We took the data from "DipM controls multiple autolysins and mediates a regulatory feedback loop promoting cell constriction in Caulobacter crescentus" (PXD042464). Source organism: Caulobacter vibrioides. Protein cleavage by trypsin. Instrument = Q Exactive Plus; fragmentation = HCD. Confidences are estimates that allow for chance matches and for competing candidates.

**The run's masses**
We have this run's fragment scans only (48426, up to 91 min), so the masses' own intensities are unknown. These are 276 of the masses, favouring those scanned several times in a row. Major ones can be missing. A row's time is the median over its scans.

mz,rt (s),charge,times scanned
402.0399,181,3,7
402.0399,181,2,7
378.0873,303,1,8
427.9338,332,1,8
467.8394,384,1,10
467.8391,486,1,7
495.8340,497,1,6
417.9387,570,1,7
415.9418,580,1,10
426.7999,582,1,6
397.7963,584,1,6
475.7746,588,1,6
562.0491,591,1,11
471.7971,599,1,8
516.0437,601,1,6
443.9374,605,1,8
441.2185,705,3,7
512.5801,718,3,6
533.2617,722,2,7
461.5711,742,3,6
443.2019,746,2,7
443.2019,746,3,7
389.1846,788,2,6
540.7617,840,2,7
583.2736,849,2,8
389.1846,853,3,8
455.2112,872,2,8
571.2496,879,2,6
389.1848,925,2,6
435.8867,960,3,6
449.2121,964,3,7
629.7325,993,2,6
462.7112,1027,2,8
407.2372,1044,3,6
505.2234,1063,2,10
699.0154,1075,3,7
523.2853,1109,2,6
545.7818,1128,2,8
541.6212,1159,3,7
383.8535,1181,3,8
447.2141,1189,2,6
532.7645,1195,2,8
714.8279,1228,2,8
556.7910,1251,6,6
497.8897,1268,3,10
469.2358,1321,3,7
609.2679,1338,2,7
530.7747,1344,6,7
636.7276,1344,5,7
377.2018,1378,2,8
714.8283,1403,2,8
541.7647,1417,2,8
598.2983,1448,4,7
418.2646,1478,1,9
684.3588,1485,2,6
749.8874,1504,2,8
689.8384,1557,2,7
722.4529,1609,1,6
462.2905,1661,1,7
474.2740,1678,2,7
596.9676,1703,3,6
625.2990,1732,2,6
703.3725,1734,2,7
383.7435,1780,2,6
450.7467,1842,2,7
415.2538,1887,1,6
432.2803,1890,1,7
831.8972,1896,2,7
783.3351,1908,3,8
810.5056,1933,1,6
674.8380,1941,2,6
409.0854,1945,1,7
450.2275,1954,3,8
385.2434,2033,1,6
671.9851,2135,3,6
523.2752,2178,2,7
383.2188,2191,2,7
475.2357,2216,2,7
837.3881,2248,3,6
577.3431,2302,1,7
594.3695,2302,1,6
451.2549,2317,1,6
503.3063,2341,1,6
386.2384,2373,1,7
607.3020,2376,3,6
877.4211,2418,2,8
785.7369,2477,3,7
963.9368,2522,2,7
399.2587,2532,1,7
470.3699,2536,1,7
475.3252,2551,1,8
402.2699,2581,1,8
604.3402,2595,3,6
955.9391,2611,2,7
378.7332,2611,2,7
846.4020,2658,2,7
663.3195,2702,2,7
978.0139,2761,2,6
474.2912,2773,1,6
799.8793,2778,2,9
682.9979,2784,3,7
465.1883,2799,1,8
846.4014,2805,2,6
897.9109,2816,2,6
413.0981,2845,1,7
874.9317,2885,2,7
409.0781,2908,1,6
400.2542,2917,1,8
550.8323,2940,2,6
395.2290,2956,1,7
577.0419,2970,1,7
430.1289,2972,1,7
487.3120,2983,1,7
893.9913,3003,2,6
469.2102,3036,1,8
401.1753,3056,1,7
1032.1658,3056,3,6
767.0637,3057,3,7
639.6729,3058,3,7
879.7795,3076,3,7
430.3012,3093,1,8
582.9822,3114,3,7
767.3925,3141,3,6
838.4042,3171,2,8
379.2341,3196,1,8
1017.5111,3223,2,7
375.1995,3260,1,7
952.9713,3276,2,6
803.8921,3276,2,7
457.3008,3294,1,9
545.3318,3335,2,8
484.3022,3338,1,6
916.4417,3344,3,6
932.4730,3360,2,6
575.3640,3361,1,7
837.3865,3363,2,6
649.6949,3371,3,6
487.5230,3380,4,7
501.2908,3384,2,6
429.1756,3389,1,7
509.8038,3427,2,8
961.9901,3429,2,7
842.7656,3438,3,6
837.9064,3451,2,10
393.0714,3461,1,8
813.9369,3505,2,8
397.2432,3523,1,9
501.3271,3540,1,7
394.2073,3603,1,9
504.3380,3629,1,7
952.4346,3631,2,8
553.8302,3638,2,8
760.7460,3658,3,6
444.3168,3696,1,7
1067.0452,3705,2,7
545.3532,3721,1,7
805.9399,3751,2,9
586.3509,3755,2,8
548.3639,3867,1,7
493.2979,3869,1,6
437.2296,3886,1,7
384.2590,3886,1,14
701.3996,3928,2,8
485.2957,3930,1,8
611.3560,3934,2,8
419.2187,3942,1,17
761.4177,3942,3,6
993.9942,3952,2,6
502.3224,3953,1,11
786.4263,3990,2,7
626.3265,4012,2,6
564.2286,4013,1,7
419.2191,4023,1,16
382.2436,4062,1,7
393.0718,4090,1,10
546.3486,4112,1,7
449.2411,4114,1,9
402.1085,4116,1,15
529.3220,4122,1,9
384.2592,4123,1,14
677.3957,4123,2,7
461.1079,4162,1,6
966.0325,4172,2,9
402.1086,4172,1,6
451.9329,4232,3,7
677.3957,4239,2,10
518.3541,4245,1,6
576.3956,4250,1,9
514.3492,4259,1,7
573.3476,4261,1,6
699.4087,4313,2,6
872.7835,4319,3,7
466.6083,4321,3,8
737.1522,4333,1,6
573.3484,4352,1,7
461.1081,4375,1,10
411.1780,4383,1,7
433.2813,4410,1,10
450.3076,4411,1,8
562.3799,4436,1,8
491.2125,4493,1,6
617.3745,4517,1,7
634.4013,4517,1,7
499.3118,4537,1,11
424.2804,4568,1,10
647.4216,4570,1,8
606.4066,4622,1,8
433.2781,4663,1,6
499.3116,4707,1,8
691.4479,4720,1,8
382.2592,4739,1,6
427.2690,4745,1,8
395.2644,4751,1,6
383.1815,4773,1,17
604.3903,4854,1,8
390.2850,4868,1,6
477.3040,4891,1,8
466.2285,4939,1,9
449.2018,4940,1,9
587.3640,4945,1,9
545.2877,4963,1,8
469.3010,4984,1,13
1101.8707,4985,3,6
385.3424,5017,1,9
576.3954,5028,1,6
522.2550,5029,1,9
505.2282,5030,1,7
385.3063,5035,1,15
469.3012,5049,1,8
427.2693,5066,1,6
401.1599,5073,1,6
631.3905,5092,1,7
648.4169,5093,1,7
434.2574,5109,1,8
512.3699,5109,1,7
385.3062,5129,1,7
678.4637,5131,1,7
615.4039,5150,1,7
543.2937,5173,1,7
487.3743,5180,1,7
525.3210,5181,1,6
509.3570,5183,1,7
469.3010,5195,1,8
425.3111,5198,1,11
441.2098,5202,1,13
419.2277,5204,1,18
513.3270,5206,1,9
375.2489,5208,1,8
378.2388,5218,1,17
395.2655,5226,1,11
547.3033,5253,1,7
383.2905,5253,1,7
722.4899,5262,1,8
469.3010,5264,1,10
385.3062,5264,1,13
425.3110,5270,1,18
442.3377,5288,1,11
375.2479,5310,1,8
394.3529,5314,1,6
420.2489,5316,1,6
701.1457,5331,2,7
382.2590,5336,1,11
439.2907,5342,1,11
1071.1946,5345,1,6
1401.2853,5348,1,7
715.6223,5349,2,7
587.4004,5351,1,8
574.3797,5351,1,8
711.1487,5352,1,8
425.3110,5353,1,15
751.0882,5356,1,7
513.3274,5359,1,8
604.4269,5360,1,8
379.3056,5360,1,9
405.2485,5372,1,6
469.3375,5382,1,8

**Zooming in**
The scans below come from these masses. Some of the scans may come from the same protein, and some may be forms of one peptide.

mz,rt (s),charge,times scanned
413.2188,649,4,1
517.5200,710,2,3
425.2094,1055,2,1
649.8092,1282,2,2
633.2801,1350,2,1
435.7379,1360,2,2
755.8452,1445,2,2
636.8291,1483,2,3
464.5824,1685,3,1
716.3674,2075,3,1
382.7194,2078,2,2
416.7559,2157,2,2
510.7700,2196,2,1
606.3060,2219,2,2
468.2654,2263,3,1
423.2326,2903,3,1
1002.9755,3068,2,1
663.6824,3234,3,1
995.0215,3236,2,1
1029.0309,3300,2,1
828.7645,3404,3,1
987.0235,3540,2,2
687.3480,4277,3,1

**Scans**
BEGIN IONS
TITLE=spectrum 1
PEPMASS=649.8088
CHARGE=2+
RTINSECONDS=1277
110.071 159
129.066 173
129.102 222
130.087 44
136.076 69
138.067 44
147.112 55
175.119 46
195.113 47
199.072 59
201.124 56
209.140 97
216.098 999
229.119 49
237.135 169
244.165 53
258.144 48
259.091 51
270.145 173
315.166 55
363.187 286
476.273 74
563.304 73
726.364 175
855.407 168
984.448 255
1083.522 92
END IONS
Fragment matches: 147.112 = y1; 363.187 = y3; 476.273 = y4; 563.304 = y5; 726.364 = y6; 855.407 = y7; 984.448 = y8; 1083.522 = y9; 216.098 = b2; 315.166 = b3; 129.102 = y1-18; 130.087 = y1-17; 258.144 = y2-18; 199.072 = b2-17; 201.124 = int(SI); 229.119 = int(VE); 259.091 = int(EE); 136.076 = Imm-Y
Top candidate: TNVEEYSISEK
P(correct): 0.99
Competing matches: nothing close

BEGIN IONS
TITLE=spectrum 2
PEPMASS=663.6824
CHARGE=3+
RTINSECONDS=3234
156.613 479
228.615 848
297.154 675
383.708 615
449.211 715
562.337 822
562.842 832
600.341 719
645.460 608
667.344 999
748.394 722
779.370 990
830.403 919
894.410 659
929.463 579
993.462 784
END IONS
Fragment matches: 779.370 = y6; 894.410 = y7; 993.462 = y8; 297.154 = b3; 830.403 = y7-64; 929.463 = y8-64; 667.344 = b7-18
Top candidate: PQASTISVLVVDDQLTM(+15.99)R
P(correct): 0.60
Competing matches: nothing close

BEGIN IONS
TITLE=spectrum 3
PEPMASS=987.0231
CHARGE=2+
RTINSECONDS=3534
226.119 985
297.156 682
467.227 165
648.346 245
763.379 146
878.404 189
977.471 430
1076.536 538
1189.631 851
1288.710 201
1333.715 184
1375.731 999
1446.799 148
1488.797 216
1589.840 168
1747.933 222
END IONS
Fragment matches: 648.346 = y5; 763.379 = y6; 878.404 = y7; 977.471 = y8; 1076.536 = y9; 1189.631 = y10; 1288.710 = y11; 1375.731 = y12; 1488.797 = y13; 1589.840 = y14; 1747.933 = y16; 226.119 = b2; 297.156 = b3; 467.227 = b5-18
Top candidate: PQASTISVLVVDDQLTMR
P(correct): 0.99
Competing matches: nothing close

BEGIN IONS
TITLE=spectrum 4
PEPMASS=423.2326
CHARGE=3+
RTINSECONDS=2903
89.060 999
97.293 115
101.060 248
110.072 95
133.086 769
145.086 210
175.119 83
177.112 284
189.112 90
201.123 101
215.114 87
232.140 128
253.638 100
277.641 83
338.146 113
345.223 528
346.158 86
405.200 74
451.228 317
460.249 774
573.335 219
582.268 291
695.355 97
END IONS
Fragment matches: 175.119 = y1; 232.140 = y2; 345.223 = y3; 460.249 = y4; 573.335 = y5; 338.146 = b3; 451.228 = b4; 582.268 = b5; 695.355 = b6; 215.114 = y2-17; 110.072 = Imm-H
Top candidate: AEHLMLLDLGR
P(correct): 0.99
Competing matches: nothing close

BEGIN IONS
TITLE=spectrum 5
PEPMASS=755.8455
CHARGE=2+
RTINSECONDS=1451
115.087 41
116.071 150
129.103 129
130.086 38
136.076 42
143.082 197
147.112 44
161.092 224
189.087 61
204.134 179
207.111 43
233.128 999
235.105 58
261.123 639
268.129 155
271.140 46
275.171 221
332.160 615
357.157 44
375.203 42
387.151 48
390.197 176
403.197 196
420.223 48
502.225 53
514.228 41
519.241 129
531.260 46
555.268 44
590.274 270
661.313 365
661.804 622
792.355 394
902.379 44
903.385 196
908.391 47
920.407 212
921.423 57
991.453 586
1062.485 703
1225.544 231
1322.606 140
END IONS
Fragment matches: 147.112 = y1; 204.134 = y2; 275.171 = y3; 390.197 = y4; 519.241 = y5; 590.274 = y6; 661.313 = y7; 792.355 = y8; 920.407 = y9; 991.453 = y10; 1062.485 = y11; 1225.544 = y12; 1322.606 = y13; 661.804 = y13^2; 189.087 = b2; 921.423 = b9; 129.103 = y1-18; 130.086 = y1-17; 268.129 = b3-18; 502.225 = b5-18; 161.092 = a2; 115.087 = int(AA-28); 143.082 = int(AA); 207.111 = int(YA-28); 233.128 = int(PY-28); 235.105 = int(YA); 261.123 = int(PY); 271.140 = int(AAQ); 332.160 = int(PYA); 387.151 = int(AAED); 403.197 = int(PYAA); 136.076 = Imm-Y
Top candidate: STPYAAQMAAEDAGK
P(correct): 0.99
Competing matches: nothing close

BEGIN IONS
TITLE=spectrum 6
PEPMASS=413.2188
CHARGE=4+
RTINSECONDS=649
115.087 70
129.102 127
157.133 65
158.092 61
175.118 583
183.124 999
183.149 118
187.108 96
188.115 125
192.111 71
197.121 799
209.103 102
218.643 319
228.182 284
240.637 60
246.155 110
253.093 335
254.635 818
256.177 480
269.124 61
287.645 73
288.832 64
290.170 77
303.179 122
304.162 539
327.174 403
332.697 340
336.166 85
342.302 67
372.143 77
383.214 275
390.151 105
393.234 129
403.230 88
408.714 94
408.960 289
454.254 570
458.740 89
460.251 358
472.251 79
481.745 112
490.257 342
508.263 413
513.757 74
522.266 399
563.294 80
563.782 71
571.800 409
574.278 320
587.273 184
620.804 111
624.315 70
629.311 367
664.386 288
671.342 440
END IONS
Fragment matches: 175.118 = y1; 304.162 = y2; 403.230 = y3; 460.251 = y4; 671.342 = y6; 522.266 = y9^2; 571.800 = y10^2; 629.311 = y11^2; 256.177 = b2; 393.234 = b3; 197.121 = b3^2; 508.263 = b4; 254.635 = b4^2; 288.832 = b7^3; 490.257 = b8^2; 327.174 = b8^3; 624.315 = b11^2; 158.092 = y1-17; 513.757 = y9-17^2; 620.804 = y11-17^2; 188.115 = b3-18^2; 481.745 = b8-17^2; 228.182 = a2; 408.714 = p-18^4; 408.960 = p-17^4; 253.093 = int(HD); 269.124 = int(PNG); 472.251 = int(DVTR)
Top candidate: RVHDVTRDPNGVER
P(correct): 0.99
Competing matches: nothing close

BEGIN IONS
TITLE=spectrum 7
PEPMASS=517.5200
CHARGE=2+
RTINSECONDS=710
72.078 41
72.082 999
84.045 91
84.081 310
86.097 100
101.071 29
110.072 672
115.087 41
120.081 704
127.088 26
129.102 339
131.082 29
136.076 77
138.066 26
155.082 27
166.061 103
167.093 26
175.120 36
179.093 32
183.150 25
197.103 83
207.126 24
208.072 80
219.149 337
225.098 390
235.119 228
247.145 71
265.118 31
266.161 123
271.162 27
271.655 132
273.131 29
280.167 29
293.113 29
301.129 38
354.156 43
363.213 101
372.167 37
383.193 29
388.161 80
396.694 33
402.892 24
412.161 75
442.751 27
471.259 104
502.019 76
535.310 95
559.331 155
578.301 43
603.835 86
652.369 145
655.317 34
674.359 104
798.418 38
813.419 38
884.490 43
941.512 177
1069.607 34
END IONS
Fragment matches: nothing assigned
Top candidate: unidentified

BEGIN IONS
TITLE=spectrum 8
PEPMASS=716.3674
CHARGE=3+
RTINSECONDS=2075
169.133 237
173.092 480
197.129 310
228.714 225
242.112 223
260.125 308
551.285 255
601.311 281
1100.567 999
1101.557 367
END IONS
Fragment matches: 1100.567 = y11; 601.311 = y12^2; 173.092 = b2; 260.125 = b3; 242.112 = b3-18; 169.133 = int(PV-28); 197.129 = int(PV)
Top candidate: TASEPVYVVTPEEAAAAEKGK
P(correct): 0.60
Competing matches: nothing close

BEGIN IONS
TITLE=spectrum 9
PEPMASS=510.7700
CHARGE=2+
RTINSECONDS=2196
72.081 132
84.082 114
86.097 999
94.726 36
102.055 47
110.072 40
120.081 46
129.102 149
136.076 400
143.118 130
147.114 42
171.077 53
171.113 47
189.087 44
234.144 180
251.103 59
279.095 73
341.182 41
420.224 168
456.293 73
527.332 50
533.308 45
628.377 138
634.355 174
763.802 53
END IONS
Fragment matches: 147.114 = y1; 234.144 = y2; 420.224 = y3; 533.308 = y4; 634.355 = y5; 129.102 = y1-18; 102.055 = a1; 189.087 = a2; 143.118 = int(GL-28); 171.113 = int(GL); 84.082 = Imm-K-17; 86.097 = Imm-L/I
Top candidate: ESGLTIWSK
P(correct): 0.99
Competing matches: nothing close

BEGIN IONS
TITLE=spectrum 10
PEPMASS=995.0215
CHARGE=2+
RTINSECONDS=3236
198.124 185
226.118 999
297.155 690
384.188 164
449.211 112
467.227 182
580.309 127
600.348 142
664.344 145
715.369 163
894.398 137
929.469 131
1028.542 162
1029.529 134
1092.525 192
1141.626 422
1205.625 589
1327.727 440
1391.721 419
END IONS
Against scan 3, the neutral mass is about 16.00 Da heavier. Recurring here: that scan's b2 and b3. Shifted by that mass: scan 3's y5 to 664.344, y7 to 894.398, y9 to 1092.525, y10 to 1205.625, y12 to 1391.721.
Fragment matches: 664.344 = y5; 894.398 = y7; 1092.525 = y9; 1205.625 = y10; 1391.721 = y12; 226.118 = b2; 297.155 = b3; 384.188 = b4; 600.348 = y5-64; 715.369 = y6-64; 929.469 = y8-64; 1028.542 = y9-64; 1141.626 = y10-64; 1327.727 = y12-64; 467.227 = b5-18; 580.309 = b6-18; 198.124 = a2
Top candidate: PQASTISVLVVDDQLTM(+15.99)R
P(correct): 0.90
Competing matches: nothing close

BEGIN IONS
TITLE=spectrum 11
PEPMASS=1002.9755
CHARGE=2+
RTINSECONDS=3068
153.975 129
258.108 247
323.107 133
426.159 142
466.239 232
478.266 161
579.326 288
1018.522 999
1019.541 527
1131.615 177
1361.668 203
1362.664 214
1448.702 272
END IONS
Fragment matches: 466.239 = y4; 579.326 = y5; 1018.522 = y9; 1131.615 = y10; 1361.668 = y12; 1448.702 = y13; 258.108 = b3; 426.159 = b5-18; 1362.664 = y12 isotope
Top candidate: AEGADLSDDLPDQVIAGYR
P(correct): 0.90
Competing matches: nothing close

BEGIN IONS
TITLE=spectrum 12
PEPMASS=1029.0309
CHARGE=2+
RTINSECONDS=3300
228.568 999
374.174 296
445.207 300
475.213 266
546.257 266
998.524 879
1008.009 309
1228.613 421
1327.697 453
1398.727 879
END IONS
Fragment matches: 998.524 = y10; 1228.613 = y12; 1327.697 = y13; 1398.727 = y14; 475.213 = b4; 546.257 = b5; 445.207 = int(PFEA)
Top candidate: TPFEALAVETPEGAISATPR
P(correct): 0.90
Competing matches: nothing close

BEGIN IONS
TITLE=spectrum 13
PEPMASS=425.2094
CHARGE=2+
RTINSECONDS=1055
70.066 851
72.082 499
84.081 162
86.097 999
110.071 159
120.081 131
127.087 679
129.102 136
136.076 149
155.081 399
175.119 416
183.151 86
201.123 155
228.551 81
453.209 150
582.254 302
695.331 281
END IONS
Fragment matches: 175.119 = y1; 453.209 = y3; 582.254 = y4; 695.331 = y5; 155.081 = b2; 127.087 = a2; 70.066 = Imm-P; 86.097 = Imm-L/I; 136.076 = Imm-Y
Top candidate: GPLEYDR
P(correct): 0.99
Competing matches: nothing close

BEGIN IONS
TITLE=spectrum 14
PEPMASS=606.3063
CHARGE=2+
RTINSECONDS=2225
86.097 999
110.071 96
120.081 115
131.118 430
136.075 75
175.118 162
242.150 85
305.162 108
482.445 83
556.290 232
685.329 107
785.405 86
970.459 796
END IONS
Fragment matches: 175.118 = y1; 556.290 = y4; 685.329 = y5; 970.459 = y8; 242.150 = b2; 305.162 = y2-17; 86.097 = Imm-L/I; 120.081 = Imm-F; 136.075 = Imm-Y
Top candidate: LQGEVEAYFR
P(correct): 0.90
Competing matches: nothing close

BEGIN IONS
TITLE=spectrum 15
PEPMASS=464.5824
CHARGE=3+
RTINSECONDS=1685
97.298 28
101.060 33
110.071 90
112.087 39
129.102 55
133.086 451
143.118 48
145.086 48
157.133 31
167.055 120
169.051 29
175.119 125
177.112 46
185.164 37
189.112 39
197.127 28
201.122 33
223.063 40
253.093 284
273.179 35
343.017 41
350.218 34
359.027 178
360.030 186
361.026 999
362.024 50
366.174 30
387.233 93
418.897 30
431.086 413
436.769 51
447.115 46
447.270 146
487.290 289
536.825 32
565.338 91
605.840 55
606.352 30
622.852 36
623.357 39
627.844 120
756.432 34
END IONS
Fragment matches: 175.119 = y1; 273.179 = y4^2; 387.233 = y6^2; 436.769 = y7^2; 487.290 = y8^2; 536.825 = y9^2; 565.338 = y10^2; 622.852 = y11^2; 756.432 = y6-17; 112.087 = Imm-R-17; 623.357 = y11^2 isotope
Top candidate: M(+15.99)DGVTVVETLRR
P(correct): 0.99
Competing matches: nothing close

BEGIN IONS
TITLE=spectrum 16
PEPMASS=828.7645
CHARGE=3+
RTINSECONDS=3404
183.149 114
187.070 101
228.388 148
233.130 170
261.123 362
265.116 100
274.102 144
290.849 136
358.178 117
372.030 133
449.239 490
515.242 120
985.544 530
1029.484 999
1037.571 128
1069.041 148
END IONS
Fragment matches: 1029.484 = y9; 515.242 = y9^2; 1069.041 = y19^2; 985.544 = b9; 187.070 = y2-18; 233.130 = int(YP-28); 261.123 = int(YP); 358.178 = int(PIM(+15.99))
Top candidate: LAYPIRDGVPIM(+15.99)LPEEARELEG
P(correct): 0.60
Competing matches: nothing close

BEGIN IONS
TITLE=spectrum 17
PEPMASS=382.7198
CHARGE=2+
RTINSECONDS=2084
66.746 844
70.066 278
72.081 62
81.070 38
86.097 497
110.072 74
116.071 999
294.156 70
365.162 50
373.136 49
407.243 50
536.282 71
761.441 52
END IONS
Fragment matches: 116.071 = y1; 294.156 = b3; 407.243 = b4; 536.282 = b5; 70.066 = Imm-P; 72.081 = Imm-V; 86.097 = Imm-L/I; 110.072 = Imm-H
Top candidate: VGHIELP
P(correct): 0.99
Competing matches: nothing close

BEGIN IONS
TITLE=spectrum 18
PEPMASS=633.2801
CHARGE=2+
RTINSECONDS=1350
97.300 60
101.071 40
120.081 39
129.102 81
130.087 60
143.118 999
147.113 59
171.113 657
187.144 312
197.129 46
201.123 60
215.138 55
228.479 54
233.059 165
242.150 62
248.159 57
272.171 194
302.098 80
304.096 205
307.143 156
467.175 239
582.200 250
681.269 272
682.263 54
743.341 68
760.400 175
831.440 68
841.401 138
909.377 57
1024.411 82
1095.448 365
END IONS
Fragment matches: 147.113 = y1; 307.143 = y2; 467.175 = y3; 582.200 = y4; 681.269 = y5; 909.377 = y7; 1024.411 = y8; 1095.448 = y9; 171.113 = b2; 242.150 = b3; 129.102 = y1-18; 130.087 = y1-17; 143.118 = a2; 302.098 = int(ADD)
Top candidate: AVADDIVDC(+57.02)C(+57.02)K
P(correct): 0.99
Competing matches: nothing close

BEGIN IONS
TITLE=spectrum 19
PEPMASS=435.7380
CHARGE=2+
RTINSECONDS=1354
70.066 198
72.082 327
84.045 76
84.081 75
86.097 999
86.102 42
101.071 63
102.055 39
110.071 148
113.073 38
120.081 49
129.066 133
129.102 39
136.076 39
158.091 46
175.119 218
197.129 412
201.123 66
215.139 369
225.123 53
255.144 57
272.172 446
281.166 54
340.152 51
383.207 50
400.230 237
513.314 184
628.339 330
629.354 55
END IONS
Fragment matches: 175.119 = y1; 272.172 = y2; 400.230 = y3; 513.314 = y4; 628.339 = y5; 158.091 = y1-17; 255.144 = y2-17; 383.207 = y3-17; 225.123 = b2-18; 340.152 = b3-18; 102.055 = a1; 215.139 = a2; 70.066 = Imm-P; 84.045 = Imm-E-18; 86.097 = Imm-L/I; 101.071 = Imm-Q
Top candidate: EIDLQPR
P(correct): 0.99
Competing matches: nothing close

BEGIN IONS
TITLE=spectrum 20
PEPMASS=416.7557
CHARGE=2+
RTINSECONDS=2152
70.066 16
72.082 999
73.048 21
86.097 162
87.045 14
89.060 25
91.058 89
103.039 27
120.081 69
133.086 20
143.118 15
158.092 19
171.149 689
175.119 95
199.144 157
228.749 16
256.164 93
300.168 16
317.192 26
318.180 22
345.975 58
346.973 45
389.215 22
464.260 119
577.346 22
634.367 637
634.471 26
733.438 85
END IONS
Fragment matches: 175.119 = y1; 317.192 = y3; 464.260 = y4; 577.346 = y5; 634.367 = y6; 733.438 = y7; 199.144 = b2; 256.164 = b3; 158.092 = y1-17; 300.168 = y3-17; 171.149 = a2; 318.180 = int(GLF); 389.215 = int(GLFA); 72.082 = Imm-V; 86.097 = Imm-L/I; 120.081 = Imm-F
Top candidate: VVGLFAAR
P(correct): 0.99
Competing matches: nothing close

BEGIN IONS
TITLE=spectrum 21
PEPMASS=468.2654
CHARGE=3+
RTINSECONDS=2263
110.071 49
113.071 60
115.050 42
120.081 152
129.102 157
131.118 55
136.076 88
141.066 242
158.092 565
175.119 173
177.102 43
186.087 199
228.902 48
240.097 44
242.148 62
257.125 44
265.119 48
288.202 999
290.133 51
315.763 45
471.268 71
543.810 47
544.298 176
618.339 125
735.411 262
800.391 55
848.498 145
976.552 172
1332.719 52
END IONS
Fragment matches: 175.119 = y1; 288.202 = y2; 735.411 = y6; 848.498 = y7; 976.552 = y8; 186.087 = b2; 543.810 = y9-18^2; 544.298 = y9-17^2; 158.092 = a2; 242.148 = int(LQ); 257.125 = int(QQ); 120.081 = Imm-F
Top candidate: NALQQIGFKDIR
P(correct): 0.99
Competing matches: nothing close

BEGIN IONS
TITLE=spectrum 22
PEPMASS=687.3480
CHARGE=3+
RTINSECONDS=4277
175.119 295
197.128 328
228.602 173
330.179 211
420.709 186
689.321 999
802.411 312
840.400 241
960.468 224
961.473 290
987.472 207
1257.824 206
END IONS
Fragment matches: 175.119 = y1; 689.321 = y6; 802.411 = y7; 960.468 = y9; 840.400 = b8; 987.472 = b9; 197.128 = int(PV)
Top candidate: EGDQTPVLFLSALGEVNDR
P(correct): 0.90
Competing matches: nothing close

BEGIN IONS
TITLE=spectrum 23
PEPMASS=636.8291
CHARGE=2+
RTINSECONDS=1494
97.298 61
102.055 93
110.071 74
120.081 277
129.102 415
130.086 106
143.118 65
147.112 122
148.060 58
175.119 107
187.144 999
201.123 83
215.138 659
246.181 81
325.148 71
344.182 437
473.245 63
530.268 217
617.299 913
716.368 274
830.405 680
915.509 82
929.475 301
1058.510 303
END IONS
Fragment matches: 175.119 = y1; 473.245 = y5; 530.268 = y6; 617.299 = y7; 716.368 = y8; 830.405 = y9; 929.475 = y10; 215.138 = b2; 344.182 = b3; 187.144 = a2; 102.055 = Imm-E
Top candidate: TLEVNVSGPGSGR
P(correct): 0.99
Competing matches: nothing close

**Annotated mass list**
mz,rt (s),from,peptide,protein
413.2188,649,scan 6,RVHDVTRDPNGVER,Acetolactate synthase small subunit (A0A0H3CBE5)
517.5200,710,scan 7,unassigned,-
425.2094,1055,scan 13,GPLEYDR,CCNA_00107
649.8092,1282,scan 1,TNVEEYSISEK,Glutathione peroxidase (A0A0H3CBN3)
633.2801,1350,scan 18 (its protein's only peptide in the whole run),AVADDIVDC(+57.02)C(+57.02)K,Ribonucleoside-diphosphate reductase subunit beta (A0A0H3C4U9) (rests on one peptide)
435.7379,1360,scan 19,EIDLQPR,Two-component response regulator (A0A0H3CD88)
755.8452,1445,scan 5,STPYAAQMAAEDAGK,rpsK
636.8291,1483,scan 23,TLEVNVSGPGSGR,rpsK
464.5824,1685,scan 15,M(+15.99)DGVTVVETLRR,Two-component response regulator (A0A0H3CD88)
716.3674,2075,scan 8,TASEPVYVVTPEEAAAAEKGK (uncertain),"Membrane alanine aminopeptidase (A0A0H3C5Y0), if the peptide is right"
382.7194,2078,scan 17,VGHIELP,3'-phosphoadenosine-5'-phosphosulfate (PAPS) 3'-phosphatase family protein (A0A0H3C399)
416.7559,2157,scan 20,VVGLFAAR,Acetolactate synthase small subunit (A0A0H3CBE5)
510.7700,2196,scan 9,ESGLTIWSK,3'-phosphoadenosine-5'-phosphosulfate (PAPS) 3'-phosphatase family protein (A0A0H3C399)
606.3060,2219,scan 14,LQGEVEAYFR,Glutathione peroxidase (A0A0H3CBN3)
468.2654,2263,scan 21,NALQQIGFKDIR,Chemotaxis receiver domain protein cheYII (A0A0H3C4P3)
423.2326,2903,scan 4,AEHLMLLDLGR,trpE
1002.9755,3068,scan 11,AEGADLSDDLPDQVIAGYR,CC_0261
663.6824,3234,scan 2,PQASTISVLVVDDQLTM(+15.99)R (uncertain),"Chemotaxis receiver domain protein cheYII (A0A0H3C4P3), if the peptide is right"
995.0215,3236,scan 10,PQASTISVLVVDDQLTM(+15.99)R,Chemotaxis receiver domain protein cheYII (A0A0H3C4P3)
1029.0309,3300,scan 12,TPFEALAVETPEGAISATPR,CC_0261
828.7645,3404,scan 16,LAYPIRDGVPIM(+15.99)LPEEARELEG (uncertain),"CCNA_00107, if the peptide is right"
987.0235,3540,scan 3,PQASTISVLVVDDQLTMR,Chemotaxis receiver domain protein cheYII (A0A0H3C4P3)
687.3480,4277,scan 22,EGDQTPVLFLSALGEVNDR,Two-component response regulator (A0A0H3CD88)

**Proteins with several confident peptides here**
- Scans 1 and 14: 2 peptides of Glutathione peroxidase (CCNA_02273, A0A0H3CBN3). These scans cover residues 37-47 and 68-77 of its 82 residues.
- Scans 3, 10 and 21: 2 peptides of Chemotaxis receiver domain protein cheYII (CCNA_00446, A0A0H3C4P3). These scans cover residues 2-19 and 24-35 of its 129 residues. Scan 2 may belong here too.
- Scans 5 and 23: 2 peptides of Small ribosomal subunit protein uS11 (rpsK, B8H4F7). These scans cover residues 58-72 and 81-93 of its 129 residues.
- Scans 6 and 20: 2 peptides of Acetolactate synthase small subunit (CCNA_02186, A0A0H3CBE5). These scans cover residues 41-48 and 95-108 of its 185 residues.
- Scans 9 and 17: 2 peptides of 3'-phosphoadenosine-5'-phosphosulfate (PAPS) 3'-phosphatase family protein (CCNA_00310, A0A0H3C399). These scans cover residues 23-31 and 253-259 of its 259 residues.
- Scans 11 and 12: 2 peptides of 2-dehydropantoate 2-reductase (CC_0261, Q9ABG6). These scans cover residues 34-53 and 217-235 of its 290 residues.
- Scans 15, 19 and 22: 3 peptides of Two-component response regulator (CCNA_02845, A0A0H3CD88). These scans cover residues 57-87 and 148-154 of its 223 residues.